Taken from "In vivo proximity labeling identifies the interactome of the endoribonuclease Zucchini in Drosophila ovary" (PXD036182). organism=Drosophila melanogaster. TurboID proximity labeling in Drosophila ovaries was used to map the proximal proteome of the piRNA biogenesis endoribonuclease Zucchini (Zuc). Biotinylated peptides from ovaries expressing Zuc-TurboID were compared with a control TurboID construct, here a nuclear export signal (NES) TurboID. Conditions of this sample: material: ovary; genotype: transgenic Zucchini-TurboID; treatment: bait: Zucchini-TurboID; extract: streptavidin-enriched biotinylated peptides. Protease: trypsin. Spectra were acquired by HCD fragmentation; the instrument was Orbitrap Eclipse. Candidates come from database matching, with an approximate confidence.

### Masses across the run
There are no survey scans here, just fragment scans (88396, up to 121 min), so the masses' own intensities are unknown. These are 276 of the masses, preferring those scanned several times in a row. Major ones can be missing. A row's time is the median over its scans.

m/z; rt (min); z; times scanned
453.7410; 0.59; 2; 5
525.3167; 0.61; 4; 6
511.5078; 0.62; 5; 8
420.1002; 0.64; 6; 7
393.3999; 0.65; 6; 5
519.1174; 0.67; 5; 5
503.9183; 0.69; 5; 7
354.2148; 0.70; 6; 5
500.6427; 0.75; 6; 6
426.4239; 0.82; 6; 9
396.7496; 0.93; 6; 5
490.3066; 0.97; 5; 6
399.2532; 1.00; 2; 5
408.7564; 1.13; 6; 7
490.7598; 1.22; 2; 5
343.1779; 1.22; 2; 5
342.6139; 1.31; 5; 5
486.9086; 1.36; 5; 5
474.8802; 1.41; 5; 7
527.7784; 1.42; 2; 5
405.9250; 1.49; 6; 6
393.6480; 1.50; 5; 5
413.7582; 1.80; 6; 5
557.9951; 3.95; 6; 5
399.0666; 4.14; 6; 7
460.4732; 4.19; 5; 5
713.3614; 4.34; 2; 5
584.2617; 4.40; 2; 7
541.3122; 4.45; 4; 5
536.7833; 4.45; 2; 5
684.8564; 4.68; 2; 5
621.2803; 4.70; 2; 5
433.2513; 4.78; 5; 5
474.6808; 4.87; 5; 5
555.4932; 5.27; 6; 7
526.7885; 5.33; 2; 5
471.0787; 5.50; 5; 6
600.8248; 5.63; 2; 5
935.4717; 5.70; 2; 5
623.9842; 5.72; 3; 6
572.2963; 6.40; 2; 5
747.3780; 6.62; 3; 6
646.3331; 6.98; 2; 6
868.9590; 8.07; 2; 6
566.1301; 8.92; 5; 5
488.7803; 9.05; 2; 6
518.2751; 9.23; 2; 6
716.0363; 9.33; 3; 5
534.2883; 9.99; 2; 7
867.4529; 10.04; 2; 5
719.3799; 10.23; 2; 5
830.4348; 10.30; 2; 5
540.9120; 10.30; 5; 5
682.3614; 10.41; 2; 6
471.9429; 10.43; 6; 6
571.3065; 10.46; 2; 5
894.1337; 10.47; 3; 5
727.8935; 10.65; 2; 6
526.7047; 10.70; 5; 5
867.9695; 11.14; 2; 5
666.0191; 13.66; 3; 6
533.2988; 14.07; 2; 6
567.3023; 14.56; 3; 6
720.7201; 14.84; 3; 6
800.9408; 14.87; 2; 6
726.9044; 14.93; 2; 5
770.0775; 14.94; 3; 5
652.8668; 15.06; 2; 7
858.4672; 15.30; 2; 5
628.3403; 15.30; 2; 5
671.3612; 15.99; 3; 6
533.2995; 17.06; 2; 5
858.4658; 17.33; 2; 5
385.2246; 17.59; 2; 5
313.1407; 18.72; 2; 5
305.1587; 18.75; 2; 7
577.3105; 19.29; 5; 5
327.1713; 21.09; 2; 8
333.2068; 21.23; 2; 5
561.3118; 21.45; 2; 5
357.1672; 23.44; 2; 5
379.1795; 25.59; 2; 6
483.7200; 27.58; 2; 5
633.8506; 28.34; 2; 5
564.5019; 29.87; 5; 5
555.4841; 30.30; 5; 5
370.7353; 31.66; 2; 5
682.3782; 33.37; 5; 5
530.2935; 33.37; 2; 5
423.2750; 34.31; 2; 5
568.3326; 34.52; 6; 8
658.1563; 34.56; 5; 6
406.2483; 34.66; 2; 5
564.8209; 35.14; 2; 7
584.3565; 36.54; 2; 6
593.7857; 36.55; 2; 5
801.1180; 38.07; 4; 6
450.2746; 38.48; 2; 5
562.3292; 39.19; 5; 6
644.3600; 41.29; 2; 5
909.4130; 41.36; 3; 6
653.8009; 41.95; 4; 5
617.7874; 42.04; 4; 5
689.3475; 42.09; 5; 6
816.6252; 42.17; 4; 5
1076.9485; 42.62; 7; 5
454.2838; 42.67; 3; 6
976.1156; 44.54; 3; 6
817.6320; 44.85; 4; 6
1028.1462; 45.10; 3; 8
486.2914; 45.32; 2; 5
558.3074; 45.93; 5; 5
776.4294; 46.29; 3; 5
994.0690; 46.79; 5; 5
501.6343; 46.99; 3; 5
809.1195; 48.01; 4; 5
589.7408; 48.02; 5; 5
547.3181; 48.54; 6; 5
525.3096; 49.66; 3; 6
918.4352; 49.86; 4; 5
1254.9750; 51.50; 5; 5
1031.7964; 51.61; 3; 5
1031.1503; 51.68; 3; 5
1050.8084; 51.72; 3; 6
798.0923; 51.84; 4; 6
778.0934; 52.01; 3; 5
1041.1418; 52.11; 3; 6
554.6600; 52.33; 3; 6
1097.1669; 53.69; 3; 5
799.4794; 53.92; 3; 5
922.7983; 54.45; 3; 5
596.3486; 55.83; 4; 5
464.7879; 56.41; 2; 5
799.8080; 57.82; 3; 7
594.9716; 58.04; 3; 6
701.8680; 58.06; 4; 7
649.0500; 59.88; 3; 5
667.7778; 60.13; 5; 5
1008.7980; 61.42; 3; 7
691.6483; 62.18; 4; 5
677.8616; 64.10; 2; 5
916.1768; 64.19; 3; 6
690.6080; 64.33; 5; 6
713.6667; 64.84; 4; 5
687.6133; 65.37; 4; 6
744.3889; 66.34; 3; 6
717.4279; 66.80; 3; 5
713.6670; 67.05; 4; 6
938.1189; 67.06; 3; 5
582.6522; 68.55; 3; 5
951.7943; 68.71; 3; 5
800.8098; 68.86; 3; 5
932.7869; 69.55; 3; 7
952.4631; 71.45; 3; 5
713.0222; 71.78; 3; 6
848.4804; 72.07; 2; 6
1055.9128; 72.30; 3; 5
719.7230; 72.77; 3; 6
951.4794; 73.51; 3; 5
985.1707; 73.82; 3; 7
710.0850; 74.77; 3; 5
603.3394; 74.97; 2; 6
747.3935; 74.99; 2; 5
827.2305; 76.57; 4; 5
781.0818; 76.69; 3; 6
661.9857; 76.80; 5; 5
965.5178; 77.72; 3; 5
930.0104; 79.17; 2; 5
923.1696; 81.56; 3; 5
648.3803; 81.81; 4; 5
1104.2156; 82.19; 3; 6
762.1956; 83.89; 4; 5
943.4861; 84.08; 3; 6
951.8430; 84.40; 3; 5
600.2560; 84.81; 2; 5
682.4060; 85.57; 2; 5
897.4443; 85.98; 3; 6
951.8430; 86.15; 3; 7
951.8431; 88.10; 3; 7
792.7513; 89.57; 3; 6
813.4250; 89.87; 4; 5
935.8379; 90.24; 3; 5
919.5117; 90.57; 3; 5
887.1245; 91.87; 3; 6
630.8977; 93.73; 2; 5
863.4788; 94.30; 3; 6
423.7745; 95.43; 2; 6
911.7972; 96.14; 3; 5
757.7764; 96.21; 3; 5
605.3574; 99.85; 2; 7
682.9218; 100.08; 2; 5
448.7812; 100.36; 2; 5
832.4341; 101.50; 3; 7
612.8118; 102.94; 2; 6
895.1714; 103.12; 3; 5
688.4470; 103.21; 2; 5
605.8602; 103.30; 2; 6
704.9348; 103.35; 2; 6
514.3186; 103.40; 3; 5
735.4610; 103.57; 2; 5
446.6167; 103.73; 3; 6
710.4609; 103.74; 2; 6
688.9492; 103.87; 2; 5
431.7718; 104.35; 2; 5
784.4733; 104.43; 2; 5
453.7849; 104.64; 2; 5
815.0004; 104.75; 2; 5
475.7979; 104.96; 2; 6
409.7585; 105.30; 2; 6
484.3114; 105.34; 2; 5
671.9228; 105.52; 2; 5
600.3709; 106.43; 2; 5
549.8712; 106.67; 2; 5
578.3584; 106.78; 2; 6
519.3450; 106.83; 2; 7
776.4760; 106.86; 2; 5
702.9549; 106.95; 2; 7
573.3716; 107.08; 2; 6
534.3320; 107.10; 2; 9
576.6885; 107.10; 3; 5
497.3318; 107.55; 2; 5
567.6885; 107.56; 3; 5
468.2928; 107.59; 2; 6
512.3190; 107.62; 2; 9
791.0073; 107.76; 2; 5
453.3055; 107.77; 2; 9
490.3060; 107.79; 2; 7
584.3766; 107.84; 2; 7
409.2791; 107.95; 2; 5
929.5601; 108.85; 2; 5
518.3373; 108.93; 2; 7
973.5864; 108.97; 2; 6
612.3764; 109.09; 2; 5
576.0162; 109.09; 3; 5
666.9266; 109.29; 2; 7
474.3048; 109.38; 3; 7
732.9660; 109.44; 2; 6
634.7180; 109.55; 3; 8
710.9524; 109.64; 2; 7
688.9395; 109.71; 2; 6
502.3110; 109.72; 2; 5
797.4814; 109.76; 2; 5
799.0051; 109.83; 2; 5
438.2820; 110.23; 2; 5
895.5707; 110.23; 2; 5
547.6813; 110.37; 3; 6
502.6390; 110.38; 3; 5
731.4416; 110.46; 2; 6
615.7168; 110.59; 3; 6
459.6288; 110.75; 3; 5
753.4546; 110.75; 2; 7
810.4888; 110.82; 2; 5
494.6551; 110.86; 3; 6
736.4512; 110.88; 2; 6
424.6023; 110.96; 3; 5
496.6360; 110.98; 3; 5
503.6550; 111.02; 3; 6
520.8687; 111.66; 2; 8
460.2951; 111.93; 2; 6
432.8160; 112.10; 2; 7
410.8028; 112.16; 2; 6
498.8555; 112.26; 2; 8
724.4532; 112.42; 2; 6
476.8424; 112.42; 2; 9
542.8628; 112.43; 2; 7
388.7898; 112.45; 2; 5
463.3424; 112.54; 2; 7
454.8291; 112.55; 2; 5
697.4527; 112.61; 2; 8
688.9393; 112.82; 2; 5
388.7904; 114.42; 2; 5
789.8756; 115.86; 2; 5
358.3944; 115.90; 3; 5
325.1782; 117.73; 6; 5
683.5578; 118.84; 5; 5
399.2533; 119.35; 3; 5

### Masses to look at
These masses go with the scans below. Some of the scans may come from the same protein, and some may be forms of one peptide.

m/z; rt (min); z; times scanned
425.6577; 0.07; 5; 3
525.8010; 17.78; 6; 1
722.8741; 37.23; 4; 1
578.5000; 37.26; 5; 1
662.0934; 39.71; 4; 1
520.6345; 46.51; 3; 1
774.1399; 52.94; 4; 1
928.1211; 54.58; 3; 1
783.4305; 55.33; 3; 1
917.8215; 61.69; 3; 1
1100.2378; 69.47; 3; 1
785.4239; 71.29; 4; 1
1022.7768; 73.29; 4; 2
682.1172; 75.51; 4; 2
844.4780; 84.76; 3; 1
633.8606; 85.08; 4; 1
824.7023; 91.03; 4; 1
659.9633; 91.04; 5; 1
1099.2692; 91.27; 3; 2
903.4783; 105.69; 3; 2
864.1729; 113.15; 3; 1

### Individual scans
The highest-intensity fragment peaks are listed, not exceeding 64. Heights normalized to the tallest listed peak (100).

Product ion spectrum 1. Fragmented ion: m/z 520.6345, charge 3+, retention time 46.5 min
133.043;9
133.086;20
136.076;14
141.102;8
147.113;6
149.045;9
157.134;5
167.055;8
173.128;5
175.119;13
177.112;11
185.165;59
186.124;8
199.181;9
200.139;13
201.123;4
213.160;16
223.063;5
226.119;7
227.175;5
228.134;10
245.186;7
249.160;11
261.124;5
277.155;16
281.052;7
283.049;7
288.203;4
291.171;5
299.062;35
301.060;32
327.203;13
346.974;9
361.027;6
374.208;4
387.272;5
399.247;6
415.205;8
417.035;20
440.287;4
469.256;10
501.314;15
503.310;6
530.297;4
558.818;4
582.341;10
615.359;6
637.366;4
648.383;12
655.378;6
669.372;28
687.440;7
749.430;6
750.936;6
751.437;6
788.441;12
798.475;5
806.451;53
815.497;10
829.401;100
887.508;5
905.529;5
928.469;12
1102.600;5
Sequence: VININTVGTFNVIR
Probability correct: 0.99
Alternatives: none close
Protein: 3-hydroxyacyl-CoA dehydrogenase type-2 (scu, O18404)
Peak labels:
  185.165 a2
  806.451 y7
  213.160 b2
  501.314 y4
  175.119 y1
  327.203 b3
  788.441 y7-H2O
  648.383 y5
  655.378 b6
  749.430 y6
  905.529 y8
  1102.600 y10-H2O
  387.272 y3
  887.508 y8-H2O
  288.203 y2
  440.287 b4
  637.366 b6-H2O
Likely also present: LVC[+57.0215]SLFFR (2+, m/z 521.28): y3 469.256, y4 582.341, y5 669.372, y6 829.401, y7 928.469

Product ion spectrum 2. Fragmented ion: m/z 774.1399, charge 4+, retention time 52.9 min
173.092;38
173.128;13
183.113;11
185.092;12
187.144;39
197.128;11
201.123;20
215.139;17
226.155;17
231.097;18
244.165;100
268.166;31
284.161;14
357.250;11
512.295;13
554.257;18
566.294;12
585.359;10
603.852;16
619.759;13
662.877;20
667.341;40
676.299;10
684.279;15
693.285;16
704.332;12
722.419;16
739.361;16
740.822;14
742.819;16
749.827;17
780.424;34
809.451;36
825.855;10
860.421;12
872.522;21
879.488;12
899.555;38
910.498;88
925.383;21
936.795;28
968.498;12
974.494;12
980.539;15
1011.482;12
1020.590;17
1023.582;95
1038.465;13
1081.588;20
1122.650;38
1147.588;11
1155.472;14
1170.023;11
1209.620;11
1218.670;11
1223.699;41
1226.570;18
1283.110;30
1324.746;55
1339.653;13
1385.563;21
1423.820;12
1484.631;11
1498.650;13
Sequence: ATLGDDGVAHC[+57.0215]ITETEVTTVITSHDLLPK
Probability correct: 0.99
Alternatives: none close
Protein: long-chain-fatty-acid--CoA ligase (Acsl, A0A0B4KFE4)
Peak labels:
  244.165 y2
  1023.582 y9
  910.498 y8
  1324.746 y12
  1223.699 y11
  187.144 internal TL-CO
  173.092 b2
  1122.650 y10
  809.451 y7
  268.166 b3-H2O
  936.795 y26+++
  662.877 y12++
  201.123 internal VT
  231.097 internal TE
  215.139 internal TL
  226.155 y2-H2O
  722.419 y6
  512.295 y9++
  173.128 internal VT-CO
  1423.820 y13
  974.494 y27+++
  357.250 y3
  197.128 internal TL-H2O
  1147.588 y20++
  183.113 internal VT-H2O
  585.359 y5

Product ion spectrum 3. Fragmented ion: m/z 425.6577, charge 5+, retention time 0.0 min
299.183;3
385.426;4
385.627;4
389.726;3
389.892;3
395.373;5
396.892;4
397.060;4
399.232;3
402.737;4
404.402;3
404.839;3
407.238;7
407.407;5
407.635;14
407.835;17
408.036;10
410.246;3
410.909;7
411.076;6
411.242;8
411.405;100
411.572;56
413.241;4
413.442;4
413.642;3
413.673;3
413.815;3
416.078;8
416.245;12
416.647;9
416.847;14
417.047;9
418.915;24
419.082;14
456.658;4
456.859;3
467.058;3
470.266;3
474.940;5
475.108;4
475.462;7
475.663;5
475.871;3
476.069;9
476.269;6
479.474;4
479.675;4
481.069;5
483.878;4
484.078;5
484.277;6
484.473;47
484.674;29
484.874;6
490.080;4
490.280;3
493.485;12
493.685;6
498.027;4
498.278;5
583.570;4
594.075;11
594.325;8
Sequence: not identified

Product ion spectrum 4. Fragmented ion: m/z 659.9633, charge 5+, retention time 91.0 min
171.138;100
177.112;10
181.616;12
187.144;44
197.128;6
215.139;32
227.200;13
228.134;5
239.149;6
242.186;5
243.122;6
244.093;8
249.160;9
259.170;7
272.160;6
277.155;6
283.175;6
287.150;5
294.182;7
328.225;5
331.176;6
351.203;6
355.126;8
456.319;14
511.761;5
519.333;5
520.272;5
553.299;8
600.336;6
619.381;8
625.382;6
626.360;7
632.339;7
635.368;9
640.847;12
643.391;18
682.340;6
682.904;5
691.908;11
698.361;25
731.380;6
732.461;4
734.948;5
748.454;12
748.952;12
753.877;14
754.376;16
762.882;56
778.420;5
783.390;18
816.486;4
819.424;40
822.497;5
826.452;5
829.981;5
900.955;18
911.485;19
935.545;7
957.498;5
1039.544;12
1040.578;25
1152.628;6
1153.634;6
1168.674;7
Sequence: TLLDKC[+57.0215]PLVKTIIYIEDQLQKTETTGFK
Probability correct: 0.99
Alternatives: none close
Protein: long-chain-fatty-acid--CoA ligase (Acsl, A0A0B4KFE4)
Peak labels:
  762.882 y13++
  187.144 a2
  819.424 y14++
  215.139 b2
  1040.578 b9
  698.361 y12++
  911.485 y8
  783.390 y7
  900.955 y15++
  754.376 y13-NH3++
  753.877 y13-H2O++
  456.319 internal KTII
  640.847 y11++
  1039.544 y9
  748.952 b13++ 13C
  748.454 b13++
  691.908 b12++
  635.368 b11++
  244.093 internal DQ
  553.299 y5
  294.182 y2
  626.360 b11-H2O++
  632.339 y11-NH3++
  1168.674 b10
  731.380 b6
  1153.634 y10 13C
  682.340 y6
  1152.628 y10
  197.128 b2-H2O
  277.155 y5++
  351.203 y3
  829.981 b14++
  520.272 y9++
  328.225 b3
  511.761 y9-NH3++
  682.904 b12-H2O++
  957.498 y16++

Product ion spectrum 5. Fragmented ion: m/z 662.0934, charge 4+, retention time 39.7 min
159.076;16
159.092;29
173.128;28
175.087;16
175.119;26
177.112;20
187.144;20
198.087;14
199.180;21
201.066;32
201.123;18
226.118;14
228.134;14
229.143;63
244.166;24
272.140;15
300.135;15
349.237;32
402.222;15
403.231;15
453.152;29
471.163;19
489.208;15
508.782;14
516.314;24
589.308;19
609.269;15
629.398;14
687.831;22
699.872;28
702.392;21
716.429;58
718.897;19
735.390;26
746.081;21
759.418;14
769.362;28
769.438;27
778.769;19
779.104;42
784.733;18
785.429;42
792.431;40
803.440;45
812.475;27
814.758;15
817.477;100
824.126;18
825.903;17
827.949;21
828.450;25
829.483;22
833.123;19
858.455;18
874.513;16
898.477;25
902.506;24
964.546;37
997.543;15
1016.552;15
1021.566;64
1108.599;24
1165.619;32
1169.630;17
Sequence: FGRLDLTVNC[+57.0215]AGTATAVKTFNFNK
Probability correct: 0.90
Alternatives: none close
Protein: 3-hydroxyacyl-CoA dehydrogenase type-2 (scu, O18404)
Peak labels:
  803.440 b7
  785.429 b7-H2O
  699.872 y13++
  735.390 y14++
  898.477 y7
  902.506 b8
  702.392 b6
  589.308 b5
  1169.630 y10
  874.513 a8
  402.222 b7++
  1016.552 b9
  997.543 y8
  508.782 b9++

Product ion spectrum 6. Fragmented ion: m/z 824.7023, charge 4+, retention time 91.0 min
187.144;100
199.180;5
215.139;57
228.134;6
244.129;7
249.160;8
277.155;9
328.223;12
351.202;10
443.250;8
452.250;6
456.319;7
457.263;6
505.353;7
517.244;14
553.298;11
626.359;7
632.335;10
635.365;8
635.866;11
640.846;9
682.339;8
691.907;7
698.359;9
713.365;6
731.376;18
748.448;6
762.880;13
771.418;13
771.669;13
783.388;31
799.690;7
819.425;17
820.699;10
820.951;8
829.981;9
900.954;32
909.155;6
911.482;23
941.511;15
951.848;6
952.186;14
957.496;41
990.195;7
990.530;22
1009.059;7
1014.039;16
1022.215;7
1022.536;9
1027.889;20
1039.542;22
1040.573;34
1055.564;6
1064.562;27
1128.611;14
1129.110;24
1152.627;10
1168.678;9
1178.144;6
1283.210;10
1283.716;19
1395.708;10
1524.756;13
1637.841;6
The same neutral mass as scan 4, at another charge and at about the same time. Shared peaks include scan 4's y9, y10, y11++, y12++, y13++, y14++, y15++ and y16++.
Sequence: TLLDKC[+57.0215]PLVKTIIYIEDQLQKTETTGFK
Probability correct: 0.99
Alternatives: none close
Protein: long-chain-fatty-acid--CoA ligase (Acsl, A0A0B4KFE4)
Peak labels:
  187.144 a2
  215.139 b2
  957.496 y16++
  1040.573 b9
  900.954 y15++
  783.388 y7
  1064.562 y18++
  1129.110 y19++ 13C
  911.482 y8
  1039.542 y9
  990.530 y25+++ 13C
  1027.889 y26+++
  1283.716 y22++ 13C
  731.376 b6
  819.425 y14++
  1014.039 y17++
  941.511 b8
  1128.611 y19++
  952.186 y24+++ 13C
  517.244 internal LDKC[+57.0215]
  1524.756 y13
  762.880 y13++
  328.223 b3
  553.298 y5
  635.866 b11++ 13C
  1283.210 y22++
  351.202 y3
  1395.708 y12
  1152.627 y10
  632.335 y11-NH3++
  698.359 y12++
  829.981 b14++
  640.846 y11++
  1168.678 b10
  277.155 y5++
  635.365 b11++
  682.339 y6
  443.250 b4
  990.195 y25+++
  456.319 internal KTII
  626.359 b11-H2O++
  691.907 b12++
  244.129 internal DK
  713.365 b6-H2O
  452.250 y4
  1637.841 y14
  1178.144 y20++
  951.848 y24+++
  748.448 b13++
  909.155 y23+++
  1055.564 y18-H2O++

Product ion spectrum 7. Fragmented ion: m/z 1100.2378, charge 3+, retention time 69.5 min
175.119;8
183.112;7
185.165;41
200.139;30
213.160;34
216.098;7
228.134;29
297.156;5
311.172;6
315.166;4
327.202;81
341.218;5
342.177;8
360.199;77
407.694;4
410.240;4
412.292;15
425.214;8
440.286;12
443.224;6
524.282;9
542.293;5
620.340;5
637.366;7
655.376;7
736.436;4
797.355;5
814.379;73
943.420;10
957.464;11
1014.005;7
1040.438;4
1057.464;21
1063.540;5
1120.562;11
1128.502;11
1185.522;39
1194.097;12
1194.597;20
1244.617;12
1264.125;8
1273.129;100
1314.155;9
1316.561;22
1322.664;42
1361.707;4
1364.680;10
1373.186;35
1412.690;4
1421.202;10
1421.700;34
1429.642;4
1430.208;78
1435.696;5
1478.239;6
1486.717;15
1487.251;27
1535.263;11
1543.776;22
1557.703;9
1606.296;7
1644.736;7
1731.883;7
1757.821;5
Against scan 1, the neutral mass is about 1738.81 Da heavier. Recurring here: scan 1's b2, b3, b4, b6 and y1.
Sequence: VININTVGTFNVIRLSAGLMGANEPNQDGQR
Probability correct: 0.99
Alternatives: none close
Protein: 3-hydroxyacyl-CoA dehydrogenase type-2 (scu, O18404)
Peak labels:
  1273.129 y24++
  327.202 b3
  1430.208 y27++
  360.199 y3
  814.379 y7
  1322.664 y25++
  185.165 a2
  1185.522 y11
  1373.186 y26++
  213.160 b2
  1421.700 y27-NH3++
  200.139 internal IN-CO
  228.134 internal IN
  1543.776 y29++
  1316.561 y12
  1057.464 y9
  1194.597 y22++ 13C
  412.292 a4
  1244.617 y23++
  1194.097 y22++
  440.286 b4
  957.464 y18++
  1120.562 y21++
  1128.502 y10
  1535.263 y29-NH3++
  943.420 y8
  1364.680 y26-NH3++
  1421.202 y27-H2O++
  1314.155 y25-NH3++
  1557.703 y15
  1264.125 y24-H2O++
  175.119 y1
  342.177 internal NIN
  655.376 b6
  1644.736 y16
  637.366 b6-H2O
  1014.005 y19++
  216.098 internal NT
  1478.239 y28-NH3++
  443.224 internal NINT
  797.355 y7-NH3
  341.218 internal INI
  1063.540 y20++
  1757.821 y17
  297.156 internal NTV-H2O
  407.694 y7++
  315.166 internal NTV
  736.436 b7-H2O
  1040.438 y9-NH3
  1429.642 y13

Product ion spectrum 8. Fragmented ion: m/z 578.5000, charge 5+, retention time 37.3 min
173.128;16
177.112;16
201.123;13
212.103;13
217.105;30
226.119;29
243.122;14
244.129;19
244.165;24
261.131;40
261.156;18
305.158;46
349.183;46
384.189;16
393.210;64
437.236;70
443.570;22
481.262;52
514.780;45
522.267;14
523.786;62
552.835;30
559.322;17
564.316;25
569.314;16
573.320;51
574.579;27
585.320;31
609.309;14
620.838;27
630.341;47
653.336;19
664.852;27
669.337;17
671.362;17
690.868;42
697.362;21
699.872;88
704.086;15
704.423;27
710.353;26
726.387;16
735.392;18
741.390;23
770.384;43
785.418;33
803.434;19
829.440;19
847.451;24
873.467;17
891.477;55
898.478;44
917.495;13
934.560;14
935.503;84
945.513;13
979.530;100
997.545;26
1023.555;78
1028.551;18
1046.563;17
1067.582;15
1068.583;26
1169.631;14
Against scan 5, the neutral mass is about 243.12 Da heavier. Shared peaks include that scan's y7, y8, y10, y13++ and y14++. Moved by the same mass, divided by the ion's charge: scan 5's b6 to 945.513 (b8 here), b7 to 1046.563 (b9 here), b7++ to 523.786 (b9++ here), b9++ to 630.341 (b11++ here).
Sequence: DKFGRLDLTVNC[+57.0215]AGTATAVKTFNFNK
Probability correct: 0.99
Alternatives: none close
Protein: 3-hydroxyacyl-CoA dehydrogenase type-2 (scu, O18404)
Peak labels:
  979.530 y8-H2O
  699.872 y13++
  523.786 b9++
  573.320 b10++
  630.341 b11++
  514.780 b9-H2O++
  898.478 y7
  770.384 y6
  690.868 y13-H2O++
  585.320 y10++
  226.119 b2-H2O
  620.838 y11++
  997.545 y8
  1068.583 y9
  710.353 b12++
  564.316 b10-H2O++
  244.129 b2
  261.156 y2
  1028.551 b9-H2O
  735.392 y14++
  1046.563 b9
  669.337 y5
  671.362 y12++
  173.128 internal TV-CO
  726.387 y14-H2O++
  1169.631 y10
  522.267 y4
  201.123 internal TV
  945.513 b8

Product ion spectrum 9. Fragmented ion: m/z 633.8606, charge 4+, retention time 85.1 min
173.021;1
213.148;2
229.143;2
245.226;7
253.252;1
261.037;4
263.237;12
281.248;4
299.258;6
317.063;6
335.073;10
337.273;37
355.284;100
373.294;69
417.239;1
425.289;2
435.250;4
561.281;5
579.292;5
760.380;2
Sequence: TLLDKC[+57.0215]PLVKTIIYIEDQLQK at M+1
Probability correct: 0.25
Alternatives: none close
Protein: long-chain-fatty-acid--CoA ligase (Acsl, A0A0B4KFE4), if the peptide is right
Peak labels:
  760.380 y6

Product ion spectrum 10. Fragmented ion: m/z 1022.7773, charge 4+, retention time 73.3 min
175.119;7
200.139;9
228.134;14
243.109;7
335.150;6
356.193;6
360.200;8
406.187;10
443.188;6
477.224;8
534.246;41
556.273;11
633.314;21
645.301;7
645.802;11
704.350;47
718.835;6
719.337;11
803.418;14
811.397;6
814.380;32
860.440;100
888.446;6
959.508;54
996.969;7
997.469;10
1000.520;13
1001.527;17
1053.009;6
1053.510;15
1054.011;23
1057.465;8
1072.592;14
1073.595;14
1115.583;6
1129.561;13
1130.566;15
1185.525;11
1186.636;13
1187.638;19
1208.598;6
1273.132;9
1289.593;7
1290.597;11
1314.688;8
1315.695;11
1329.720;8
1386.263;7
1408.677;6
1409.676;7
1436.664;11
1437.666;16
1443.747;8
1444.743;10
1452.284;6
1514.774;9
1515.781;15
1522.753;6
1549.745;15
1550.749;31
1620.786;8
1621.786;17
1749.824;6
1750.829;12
Sequence: LEDFQRVININTVGTFNVIRLSAGLMGANEPNQDGQR at M+1
Probability correct: 0.90
Alternatives: none close
Protein: 3-hydroxyacyl-CoA dehydrogenase type-2 (scu, O18404)
Peak labels:
  814.380 y7
  1185.525 y11
  1444.743 b12 13C
  1273.132 y24++
  360.200 y3
  1329.720 b24++
  1443.747 b12
  1057.465 y9
  1386.263 b25++
  175.119 y1
  1115.583 b9

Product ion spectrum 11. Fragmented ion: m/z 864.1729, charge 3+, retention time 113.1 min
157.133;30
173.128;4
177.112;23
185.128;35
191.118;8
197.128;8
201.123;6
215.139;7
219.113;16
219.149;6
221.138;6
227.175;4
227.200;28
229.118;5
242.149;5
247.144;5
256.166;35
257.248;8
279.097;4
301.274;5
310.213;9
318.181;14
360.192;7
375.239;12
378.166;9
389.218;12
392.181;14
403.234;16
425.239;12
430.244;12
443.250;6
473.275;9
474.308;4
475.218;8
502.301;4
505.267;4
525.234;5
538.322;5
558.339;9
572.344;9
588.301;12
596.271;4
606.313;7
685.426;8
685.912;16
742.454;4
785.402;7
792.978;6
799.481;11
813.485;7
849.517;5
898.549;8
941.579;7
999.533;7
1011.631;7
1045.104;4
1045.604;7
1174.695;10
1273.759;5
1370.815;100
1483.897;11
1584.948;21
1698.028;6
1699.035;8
Sequence: AIAFVYDIITLPVYLVLQKPWK
Probability correct: 0.99
Alternatives: none close
Protein: long-chain-fatty-acid--CoA ligase (Acsl, A0A0B4KFE4)
Peak labels:
  1370.815 y11
  185.128 b2
  256.166 b3
  157.133 a2
  1584.948 y13
  685.912 y11++
  403.234 b4
  219.113 internal AF
  392.181 internal YDI
  318.181 internal AFV
  430.244 y3
  375.239 a4
  799.481 y6
  1483.897 y12
  1174.695 y9
  558.339 y4
  378.166 internal VYD
  310.213 internal LPV
  572.344 internal PVYLV
  473.275 internal LPVY
  191.118 internal AF-CO
  197.128 internal PV
  1699.035 y14 13C
  898.549 y7
  685.426 internal PVYLVL
  1011.631 y8
  1045.604 y17++ 13C
  360.192 internal PVY
  215.139 internal IT
  201.123 internal DI-CO
  219.149 internal FV-CO
  1698.028 y14
  443.250 internal DIIT
  792.978 y13++
  525.234 internal FVYD
  849.517 y14++
  1273.759 y10
  229.118 internal DI
  247.144 internal FV
  242.149 internal LQ
  1045.104 y17++
  474.308 a5
  505.267 internal YDII
  279.097 internal YD
  227.175 internal II
  502.301 b5
  742.454 y12++

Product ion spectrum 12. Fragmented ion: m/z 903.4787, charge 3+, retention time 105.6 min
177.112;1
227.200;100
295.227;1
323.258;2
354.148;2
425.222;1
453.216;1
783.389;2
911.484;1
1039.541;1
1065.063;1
Sequence: C[+39.9949]PLVKTIIYIEDQLQKTETTGFK
Probability correct: 0.40
Alternatives: none close
Protein: long-chain-fatty-acid--CoA ligase (Acsl, A0A0B4KFE4), if the peptide is right
Peak labels:
  783.389 y7
  354.148 b3
  911.484 y8
  1039.541 y9
  425.222 a4
  453.216 b4

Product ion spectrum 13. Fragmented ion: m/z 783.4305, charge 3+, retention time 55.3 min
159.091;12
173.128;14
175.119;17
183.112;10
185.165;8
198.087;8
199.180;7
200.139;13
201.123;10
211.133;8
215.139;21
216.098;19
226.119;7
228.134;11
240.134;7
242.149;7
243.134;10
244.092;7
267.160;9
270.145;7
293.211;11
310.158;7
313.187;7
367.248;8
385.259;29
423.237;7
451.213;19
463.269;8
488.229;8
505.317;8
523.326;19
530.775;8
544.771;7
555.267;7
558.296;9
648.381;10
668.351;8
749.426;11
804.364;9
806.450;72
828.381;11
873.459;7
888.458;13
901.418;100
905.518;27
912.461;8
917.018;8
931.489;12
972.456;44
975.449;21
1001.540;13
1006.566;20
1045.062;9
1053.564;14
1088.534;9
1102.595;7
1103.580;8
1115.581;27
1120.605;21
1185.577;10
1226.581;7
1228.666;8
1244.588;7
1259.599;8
Compared with scan 1, the neutral mass is about 788.39 Da heavier. Recurring here: that scan's y1, y5, y6, y7 and y8. Moved by the same mass: that scan's b2 to 1001.540 (b8 here), b3 to 1115.581 (b9 here), b4 to 1228.666 (b10 here).
Sequence: LEDFQRVININTVGTFNVIR
Probability correct: 0.99
Alternatives: none close
Protein: 3-hydroxyacyl-CoA dehydrogenase type-2 (scu, O18404)
Peak labels:
  806.450 y7
  905.518 y8
  1115.581 b9
  215.139 a2
  1120.605 y10
  1006.566 y9
  175.119 y1
  888.458 b7
  1001.540 b8
  749.426 y6
  243.134 b2
  648.381 y5
  558.296 b9++
  1045.062 y18-NH3++
  1228.666 b10
  1103.580 y10-NH3
  1102.595 y10-H2O

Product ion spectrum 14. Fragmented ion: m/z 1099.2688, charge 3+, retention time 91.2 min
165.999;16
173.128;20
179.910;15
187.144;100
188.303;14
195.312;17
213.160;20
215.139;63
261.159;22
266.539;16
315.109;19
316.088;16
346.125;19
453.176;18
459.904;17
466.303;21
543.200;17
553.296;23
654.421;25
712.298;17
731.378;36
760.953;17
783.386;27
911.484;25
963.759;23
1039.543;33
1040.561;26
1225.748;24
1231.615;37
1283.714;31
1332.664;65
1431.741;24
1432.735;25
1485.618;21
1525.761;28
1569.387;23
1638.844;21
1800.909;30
The same neutral mass as scan 4, in a different charge state and at about the same time. Shared peaks include scan 4's b2, b6, b9, y5, y7, y8 and y9.
Sequence: TLLDKC[+57.0215]PLVKTIIYIEDQLQKTETTGFK
Probability correct: 0.90
Alternatives: none close
Protein: long-chain-fatty-acid--CoA ligase (Acsl, A0A0B4KFE4)
Peak labels:
  187.144 a2
  215.139 b2
  731.378 b6
  1039.543 y9
  1800.909 y15
  783.386 y7
  1040.561 b9
  911.484 y8
  553.296 y5

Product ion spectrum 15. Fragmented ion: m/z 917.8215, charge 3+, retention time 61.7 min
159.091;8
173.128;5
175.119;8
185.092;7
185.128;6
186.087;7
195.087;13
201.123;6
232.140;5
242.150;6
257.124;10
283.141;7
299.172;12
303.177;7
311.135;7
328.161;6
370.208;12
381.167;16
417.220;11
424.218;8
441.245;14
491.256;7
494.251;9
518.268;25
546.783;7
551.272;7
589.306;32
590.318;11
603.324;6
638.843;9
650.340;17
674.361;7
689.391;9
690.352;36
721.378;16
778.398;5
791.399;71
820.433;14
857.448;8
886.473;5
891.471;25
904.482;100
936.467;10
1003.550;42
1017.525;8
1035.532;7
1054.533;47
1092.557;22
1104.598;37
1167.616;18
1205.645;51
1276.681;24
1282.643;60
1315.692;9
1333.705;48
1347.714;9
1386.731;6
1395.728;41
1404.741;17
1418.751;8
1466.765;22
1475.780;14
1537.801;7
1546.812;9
Sequence: GHWLGVAGGTVGLAAAGATTVLTTATNAGR
Probability correct: 0.99
Alternatives: none close
Protein: GH06117p (pst, Q8IQ80)
Peak labels:
  904.482 y9
  791.399 y8
  1205.645 b13
  1333.705 y14
  1003.550 y10
  1104.598 y11
  690.352 y7
  589.306 y6
  518.268 y5
  1276.681 b14
  1092.557 b12
  650.340 b6
  1404.741 y15
  381.167 b3
  721.378 b7
  1475.780 b17
  195.087 b2
  417.220 y4
  936.467 b10
  1546.812 b18
  494.251 b4
  1347.714 b15
  1315.692 y14-H2O
  638.843 b14++
  1418.751 b16
  175.119 y1
  1017.525 b11-H2O
  159.091 Imm-W
  1035.532 b11
  551.272 b5
  546.783 b12++
  303.177 y3
  186.087 internal NA
  674.361 b15++
  201.123 internal TV
  1386.731 y15-H2O
  603.324 b13++
  242.150 internal GLA
  778.398 b8
  232.140 y2
  886.473 y9-H2O
  173.128 internal TV-CO
Likely also present: LANAAIDIYAMVVTQSR (2+, m/z 918.49): b2 185.128, b3 299.172, b4 370.208, b5 441.245, y4 491.256, y6 689.391, y7 820.433, y8 891.471, y9 1054.533, y10 1167.616, y11 1282.643, y12 1395.728, y13 1466.765, y14 1537.801

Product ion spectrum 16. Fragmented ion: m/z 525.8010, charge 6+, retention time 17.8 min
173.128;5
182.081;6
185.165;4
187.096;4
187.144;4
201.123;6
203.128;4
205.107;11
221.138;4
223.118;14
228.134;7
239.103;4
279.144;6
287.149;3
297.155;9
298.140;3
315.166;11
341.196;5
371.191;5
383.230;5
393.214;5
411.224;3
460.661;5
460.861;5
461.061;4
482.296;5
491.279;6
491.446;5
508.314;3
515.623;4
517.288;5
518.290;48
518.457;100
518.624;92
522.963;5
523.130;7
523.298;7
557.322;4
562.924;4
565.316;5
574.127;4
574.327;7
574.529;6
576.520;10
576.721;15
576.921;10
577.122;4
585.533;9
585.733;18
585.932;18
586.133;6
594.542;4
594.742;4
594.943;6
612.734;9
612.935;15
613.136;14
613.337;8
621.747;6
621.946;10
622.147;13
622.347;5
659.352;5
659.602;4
Sequence: not identified

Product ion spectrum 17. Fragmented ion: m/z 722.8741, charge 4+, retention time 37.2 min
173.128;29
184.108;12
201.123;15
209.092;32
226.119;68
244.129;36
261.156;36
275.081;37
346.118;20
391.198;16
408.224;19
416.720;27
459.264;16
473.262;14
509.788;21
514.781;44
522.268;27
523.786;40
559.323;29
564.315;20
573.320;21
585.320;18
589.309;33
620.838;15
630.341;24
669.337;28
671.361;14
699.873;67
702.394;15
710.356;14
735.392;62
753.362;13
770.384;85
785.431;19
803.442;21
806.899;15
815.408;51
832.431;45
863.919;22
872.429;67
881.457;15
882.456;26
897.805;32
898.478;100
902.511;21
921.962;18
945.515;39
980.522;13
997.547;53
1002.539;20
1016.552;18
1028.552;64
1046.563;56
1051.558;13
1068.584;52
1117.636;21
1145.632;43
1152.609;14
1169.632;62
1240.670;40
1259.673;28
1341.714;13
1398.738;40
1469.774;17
Same neutral mass as scan 8, at another charge and at about the same time. Shared peaks include that scan's y8, y9, y10, y10++, y11++, y12++, y13++ and y14++.
Sequence: DKFGRLDLTVNC[+57.0215]AGTATAVKTFNFNK
Probability correct: 0.98
Alternatives: none close
Protein: 3-hydroxyacyl-CoA dehydrogenase type-2 (scu, O18404)
Peak labels:
  898.478 y7
  770.384 y6
  226.119 b2-H2O
  872.429 y16++
  699.873 y13++
  1028.552 b9-H2O
  1169.632 y10
  735.392 y14++
  1046.563 b9
  997.547 y8
  1068.584 y9
  815.408 y15++
  832.431 b7
  514.781 b9-H2O++
  1145.632 b10
  1240.670 y11
  523.786 b9++
  1398.738 y13
  945.515 b8
  275.081 internal NC[+57.0215]
  261.156 y2
  244.129 b2
  173.128 internal TV-CO
  669.337 y5
  1259.673 b11
  416.720 b7++
  522.268 y4
  882.456 y24+++
  630.341 b11++
  863.919 y16-NH3++
  573.320 b10++
  1117.636 a10
  346.118 internal NC[+57.0215]A
  564.315 b10-H2O++
  408.224 y3
  585.320 y10++
  921.962 y17++
  1469.774 y14
  391.198 b3
  201.123 internal TV
  620.838 y11++
  881.457 y7-NH3
  806.899 y15-NH3++
  710.356 b12++
  473.262 b8++
  671.361 y12++
  1152.609 y10-NH3
  980.522 y8-NH3
  753.362 y6-NH3
  1341.714 y12
  1051.558 y9-NH3

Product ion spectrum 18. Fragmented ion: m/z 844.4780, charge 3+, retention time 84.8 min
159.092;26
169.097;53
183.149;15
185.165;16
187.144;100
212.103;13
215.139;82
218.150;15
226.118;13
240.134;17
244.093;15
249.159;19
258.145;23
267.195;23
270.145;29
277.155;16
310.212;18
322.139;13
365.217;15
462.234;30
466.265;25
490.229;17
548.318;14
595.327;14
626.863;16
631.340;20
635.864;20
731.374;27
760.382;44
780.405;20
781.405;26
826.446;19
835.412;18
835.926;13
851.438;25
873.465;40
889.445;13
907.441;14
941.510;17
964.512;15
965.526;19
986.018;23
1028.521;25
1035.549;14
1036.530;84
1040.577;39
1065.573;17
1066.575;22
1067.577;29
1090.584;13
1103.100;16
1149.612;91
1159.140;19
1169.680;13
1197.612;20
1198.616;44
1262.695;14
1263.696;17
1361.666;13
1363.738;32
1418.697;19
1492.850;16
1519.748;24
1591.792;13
Compared with scan 6, this peptide measures about 764.37 Da lighter. Shared peaks include that scan's b2, b6, b8 and b9. Moved by the same mass: scan 6's y12 to 631.340 (y5 here), y13 to 760.382 (y6 here), y14 to 873.465 (y7 here).
Sequence: TLLDKC[+57.0215]PLVKTIIYIEDQLQK
Probability correct: 0.99
Alternatives: none close
Protein: long-chain-fatty-acid--CoA ligase (Acsl, A0A0B4KFE4)
Peak labels:
  187.144 a2
  1149.612 y9
  1036.530 y8
  215.139 b2
  760.382 y6
  873.465 y7
  1040.577 b9
  1363.738 y11
  731.374 b6
  258.145 y2-NH3
  631.340 y5
  249.159 internal IY-CO
  1159.140 y19++
  310.212 b3-H2O
  1263.696 y10 13C
  941.510 b8
  277.155 internal IY
  244.093 internal DQ
  1262.695 y10

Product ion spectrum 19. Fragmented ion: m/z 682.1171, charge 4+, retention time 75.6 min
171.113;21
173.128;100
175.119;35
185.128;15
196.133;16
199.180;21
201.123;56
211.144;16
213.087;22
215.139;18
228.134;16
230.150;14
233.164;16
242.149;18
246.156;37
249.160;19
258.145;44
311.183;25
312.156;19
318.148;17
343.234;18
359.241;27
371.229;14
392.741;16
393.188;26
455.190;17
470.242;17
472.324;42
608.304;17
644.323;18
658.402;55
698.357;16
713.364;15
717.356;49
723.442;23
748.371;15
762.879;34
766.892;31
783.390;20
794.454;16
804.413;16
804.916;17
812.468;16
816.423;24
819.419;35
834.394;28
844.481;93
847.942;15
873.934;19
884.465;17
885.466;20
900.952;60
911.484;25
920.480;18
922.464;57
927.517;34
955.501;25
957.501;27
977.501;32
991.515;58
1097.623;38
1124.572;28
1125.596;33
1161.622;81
Compared with scan 6, this peptide measures about 570.34 Da lighter. Shared peaks include scan 6's y7, y8, y12++, y13++, y14++, y15++ and y16++. Shifted by that mass: that scan's b9 to 470.242 (b4 here).
Sequence: C[+57.0215]PLVKTIIYIEDQLQKTETTGFK
Probability correct: 0.90
Alternatives: none close
Protein: long-chain-fatty-acid--CoA ligase (Acsl, A0A0B4KFE4)
Peak labels:
  900.952 y15++
  819.419 y14++
  762.879 y13++
  957.501 y16++
  911.484 y8
  783.390 y7
  470.242 b4
  794.454 b7-H2O
  698.357 y12++
  812.468 b7

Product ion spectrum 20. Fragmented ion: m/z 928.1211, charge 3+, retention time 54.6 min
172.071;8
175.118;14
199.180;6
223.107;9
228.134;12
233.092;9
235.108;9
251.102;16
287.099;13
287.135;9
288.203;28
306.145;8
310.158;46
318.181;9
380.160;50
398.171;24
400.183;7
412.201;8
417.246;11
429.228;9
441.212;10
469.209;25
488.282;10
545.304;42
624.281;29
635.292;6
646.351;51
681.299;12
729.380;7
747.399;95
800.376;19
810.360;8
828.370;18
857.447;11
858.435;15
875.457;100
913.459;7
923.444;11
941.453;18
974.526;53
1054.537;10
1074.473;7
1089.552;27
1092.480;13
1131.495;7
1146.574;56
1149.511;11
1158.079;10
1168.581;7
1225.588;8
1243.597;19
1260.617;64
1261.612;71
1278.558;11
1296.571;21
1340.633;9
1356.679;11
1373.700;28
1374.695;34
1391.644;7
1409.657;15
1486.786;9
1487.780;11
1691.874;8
Sequence: YSFAPDGK[+226.0776]GFLLNGDVQTTGAELR
Probability correct: 0.90
Alternatives: none close
Protein: GH06117p (pst, Q8IQ80)
Peak labels:
  875.457 y8
  747.399 y7
  1261.612 y12 13C
  1260.617 y12
  1146.574 y11
  974.526 y9
  646.351 y6
  380.160 b3-H2O
  545.304 y5
  1374.695 y13 13C
  624.281 internal PDGK[+226.0776]
  1373.700 y13
  288.203 y2
  1089.552 y10
  469.209 b4
  398.171 b3
  1296.571 b10
  1243.597 y12-NH3
  828.370 internal PDGK[+226.0776]GF
  251.102 b2
  858.435 y8-NH3
  1409.657 b11
  175.118 y1
  1092.480 b8
  287.099 internal NGD
  681.299 internal PDGK[+226.0776]G
  228.134 internal LN
  1278.558 b10-H2O
  1356.679 y13-NH3
  857.447 y8-H2O
  417.246 y3
  1149.511 b9
  1487.780 y14 13C
  441.212 a4
  488.282 y4
  233.092 b2-H2O
  429.228 y8-H2O++
  223.107 a2
  318.181 internal GFL
  1486.786 y14
  235.108 internal SF
  306.145 internal SFA
  172.071 internal NG
  412.201 internal GK[+226.0776]
  1391.644 b11-H2O
  400.183 internal LNGD
  1131.495 b9-H2O
  1074.473 b8-H2O

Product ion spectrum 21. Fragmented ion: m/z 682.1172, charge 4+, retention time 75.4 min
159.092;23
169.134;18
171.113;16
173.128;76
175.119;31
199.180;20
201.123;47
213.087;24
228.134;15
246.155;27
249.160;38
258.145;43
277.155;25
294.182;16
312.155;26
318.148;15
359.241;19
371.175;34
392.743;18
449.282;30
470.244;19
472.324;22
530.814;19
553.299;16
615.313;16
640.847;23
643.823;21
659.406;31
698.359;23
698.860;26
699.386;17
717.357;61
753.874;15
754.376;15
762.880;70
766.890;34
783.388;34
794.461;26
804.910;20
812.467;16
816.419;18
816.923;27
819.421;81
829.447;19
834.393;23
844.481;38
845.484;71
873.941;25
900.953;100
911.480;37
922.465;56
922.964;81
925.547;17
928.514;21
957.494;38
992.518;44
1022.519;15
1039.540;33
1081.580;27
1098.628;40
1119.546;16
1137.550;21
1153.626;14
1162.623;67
The same precursor as scan 19 and at about the same time. The peaks in common include that scan's b7, y7, y8, y12++, y13++, y14++, y15++ and y16++.
Sequence: C[+57.0215]PLVKTIIYIEDQLQKTETTGFK
Probability correct: 0.99
Alternatives: none close
Protein: long-chain-fatty-acid--CoA ligase (Acsl, A0A0B4KFE4)
Peak labels:
  900.953 y15++
  819.421 y14++
  762.880 y13++
  957.494 y16++
  911.480 y8
  783.388 y7
  371.175 b3
  1039.540 y9
  698.860 y12++ 13C
  794.461 b7-H2O
  277.155 y5++
  640.847 y11++
  698.359 y12++
  470.244 b4
  925.547 b8
  699.386 b6
  812.467 b7
  294.182 y2
  553.299 y5
  754.376 y13-NH3++
  1022.519 y9-NH3
  753.874 y13-H2O++

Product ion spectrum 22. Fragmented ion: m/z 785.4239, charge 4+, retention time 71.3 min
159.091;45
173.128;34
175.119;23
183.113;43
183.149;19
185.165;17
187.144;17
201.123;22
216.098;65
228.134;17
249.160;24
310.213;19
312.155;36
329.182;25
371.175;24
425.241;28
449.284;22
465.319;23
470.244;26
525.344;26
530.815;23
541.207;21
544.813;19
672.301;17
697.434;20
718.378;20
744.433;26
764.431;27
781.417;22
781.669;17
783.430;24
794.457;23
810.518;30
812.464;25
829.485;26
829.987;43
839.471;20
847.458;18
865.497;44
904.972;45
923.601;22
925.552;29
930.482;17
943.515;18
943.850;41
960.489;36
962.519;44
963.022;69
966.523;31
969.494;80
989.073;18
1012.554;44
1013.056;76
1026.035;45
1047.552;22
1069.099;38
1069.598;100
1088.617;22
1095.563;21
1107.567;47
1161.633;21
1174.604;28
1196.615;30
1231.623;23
Against scan 21, this peptide measures about 413.23 Da heavier. The peaks in common include that scan's b3, b4, b7 and b8. Moved by the same mass, divided by the ion's charge: scan 21's y5 to 966.523 (y9 here), y7 to 1196.615 (y11 here), y11++ to 847.458 (y15++ here), y12++ to 904.972 (y16++ here), y13++ to 969.494 (y17++ here).
Sequence: C[+57.0215]PLVKTIIYIEDQLQKTETTGFKEGVK
Probability correct: 0.99
Alternatives: none close
Protein: long-chain-fatty-acid--CoA ligase (Acsl, A0A0B4KFE4)
Peak labels:
  969.494 y17++
  1107.567 y19++
  904.972 y16++
  1026.035 y18++
  960.489 y17-H2O++
  966.523 y9
  1196.615 y11
  925.552 b8
  764.431 y7
  470.244 b4
  812.464 b7
  783.430 y14++
  371.175 b3
  794.457 b7-H2O
  1088.617 b9
  1095.563 y10
  718.378 y13-NH3++
  310.213 internal PLV
  544.813 b9++
  847.458 y15++

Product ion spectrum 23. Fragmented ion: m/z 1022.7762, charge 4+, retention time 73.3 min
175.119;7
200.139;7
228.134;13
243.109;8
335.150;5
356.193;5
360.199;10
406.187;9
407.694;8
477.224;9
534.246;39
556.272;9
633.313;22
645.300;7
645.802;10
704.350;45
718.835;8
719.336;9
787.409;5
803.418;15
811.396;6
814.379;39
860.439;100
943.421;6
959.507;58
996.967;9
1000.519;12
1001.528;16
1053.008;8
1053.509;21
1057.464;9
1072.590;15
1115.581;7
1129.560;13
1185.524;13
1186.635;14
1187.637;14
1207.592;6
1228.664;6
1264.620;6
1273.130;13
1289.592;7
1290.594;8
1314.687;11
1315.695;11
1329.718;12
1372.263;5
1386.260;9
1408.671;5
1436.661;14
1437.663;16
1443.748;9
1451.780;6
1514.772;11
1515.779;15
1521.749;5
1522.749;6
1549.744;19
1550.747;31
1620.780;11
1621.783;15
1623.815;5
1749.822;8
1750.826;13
Sequence: LEDFQRVININTVGTFNVIRLSAGLMGANEPNQDGQR at M+1
Probability correct: 0.90
Alternatives: none close
Protein: 3-hydroxyacyl-CoA dehydrogenase type-2 (scu, O18404)
Peak labels:
  814.379 y7
  1185.524 y11
  1273.130 y24++
  1329.718 b24++
  360.199 y3
  1057.464 y9
  1443.748 b12
  1386.260 b25++
  407.694 y7++
  175.119 y1
  1115.581 b9
  1228.664 b10
  1264.620 y24-NH3++
  943.421 y8
  1451.780 b26++

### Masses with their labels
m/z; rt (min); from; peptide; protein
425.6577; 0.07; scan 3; unknown; -
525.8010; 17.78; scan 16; unknown; -
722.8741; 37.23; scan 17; DKFGRLDLTVNC[+57.0215]AGTATAVKTFNFNK; scu
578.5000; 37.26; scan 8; DKFGRLDLTVNC[+57.0215]AGTATAVKTFNFNK; scu
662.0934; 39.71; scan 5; FGRLDLTVNC[+57.0215]AGTATAVKTFNFNK; scu
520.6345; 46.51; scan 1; VININTVGTFNVIR; scu
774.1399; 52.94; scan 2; ATLGDDGVAHC[+57.0215]ITETEVTTVITSHDLLPK; Acsl
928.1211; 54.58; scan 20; YSFAPDGK[+226.0776]GFLLNGDVQTTGAELR; pst
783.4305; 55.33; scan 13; LEDFQRVININTVGTFNVIR; scu
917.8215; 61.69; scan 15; GHWLGVAGGTVGLAAAGATTVLTTATNAGR; pst
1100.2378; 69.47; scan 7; VININTVGTFNVIRLSAGLMGANEPNQDGQR; scu
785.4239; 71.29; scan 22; C[+57.0215]PLVKTIIYIEDQLQKTETTGFKEGVK; Acsl
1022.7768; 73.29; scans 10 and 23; LEDFQRVININTVGTFNVIRLSAGLMGANEPNQDGQR at M+1; scu
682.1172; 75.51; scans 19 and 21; C[+57.0215]PLVKTIIYIEDQLQKTETTGFK; Acsl
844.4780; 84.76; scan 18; TLLDKC[+57.0215]PLVKTIIYIEDQLQK; Acsl
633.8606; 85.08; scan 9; TLLDKC[+57.0215]PLVKTIIYIEDQLQK at M+1 (only a guess); Acsl, if the peptide is right
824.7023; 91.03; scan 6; TLLDKC[+57.0215]PLVKTIIYIEDQLQKTETTGFK; Acsl
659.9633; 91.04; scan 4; TLLDKC[+57.0215]PLVKTIIYIEDQLQKTETTGFK; Acsl
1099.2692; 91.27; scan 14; TLLDKC[+57.0215]PLVKTIIYIEDQLQKTETTGFK; Acsl
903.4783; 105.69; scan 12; C[+39.9949]PLVKTIIYIEDQLQKTETTGFK (only a guess); Acsl, if the peptide is right
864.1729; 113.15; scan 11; AIAFVYDIITLPVYLVLQKPWK; Acsl

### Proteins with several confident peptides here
- Scans 1, 5, 7, 8, 10, 13, 17 and 23: 6 peptides of 3-hydroxyacyl-CoA dehydrogenase type-2 (scu, O18404). These scans cover residues 74-99 and 105-141 of its 255 residues.
- Scans 2, 4, 6, 11, 14, 18, 19, 21 and 22: 6 peptides of long-chain-fatty-acid--CoA ligase (Acsl, A0A0B4KFE4). These scans cover residues 15-36, 203-231 and 234-265 of its 728 residues. Scans 9 and 12 may belong here too.
- Scans 15 and 20: 2 peptides of GH06117p (pst, Q8IQ80). These scans cover residues 309-338 and 481-504 of its 707 residues.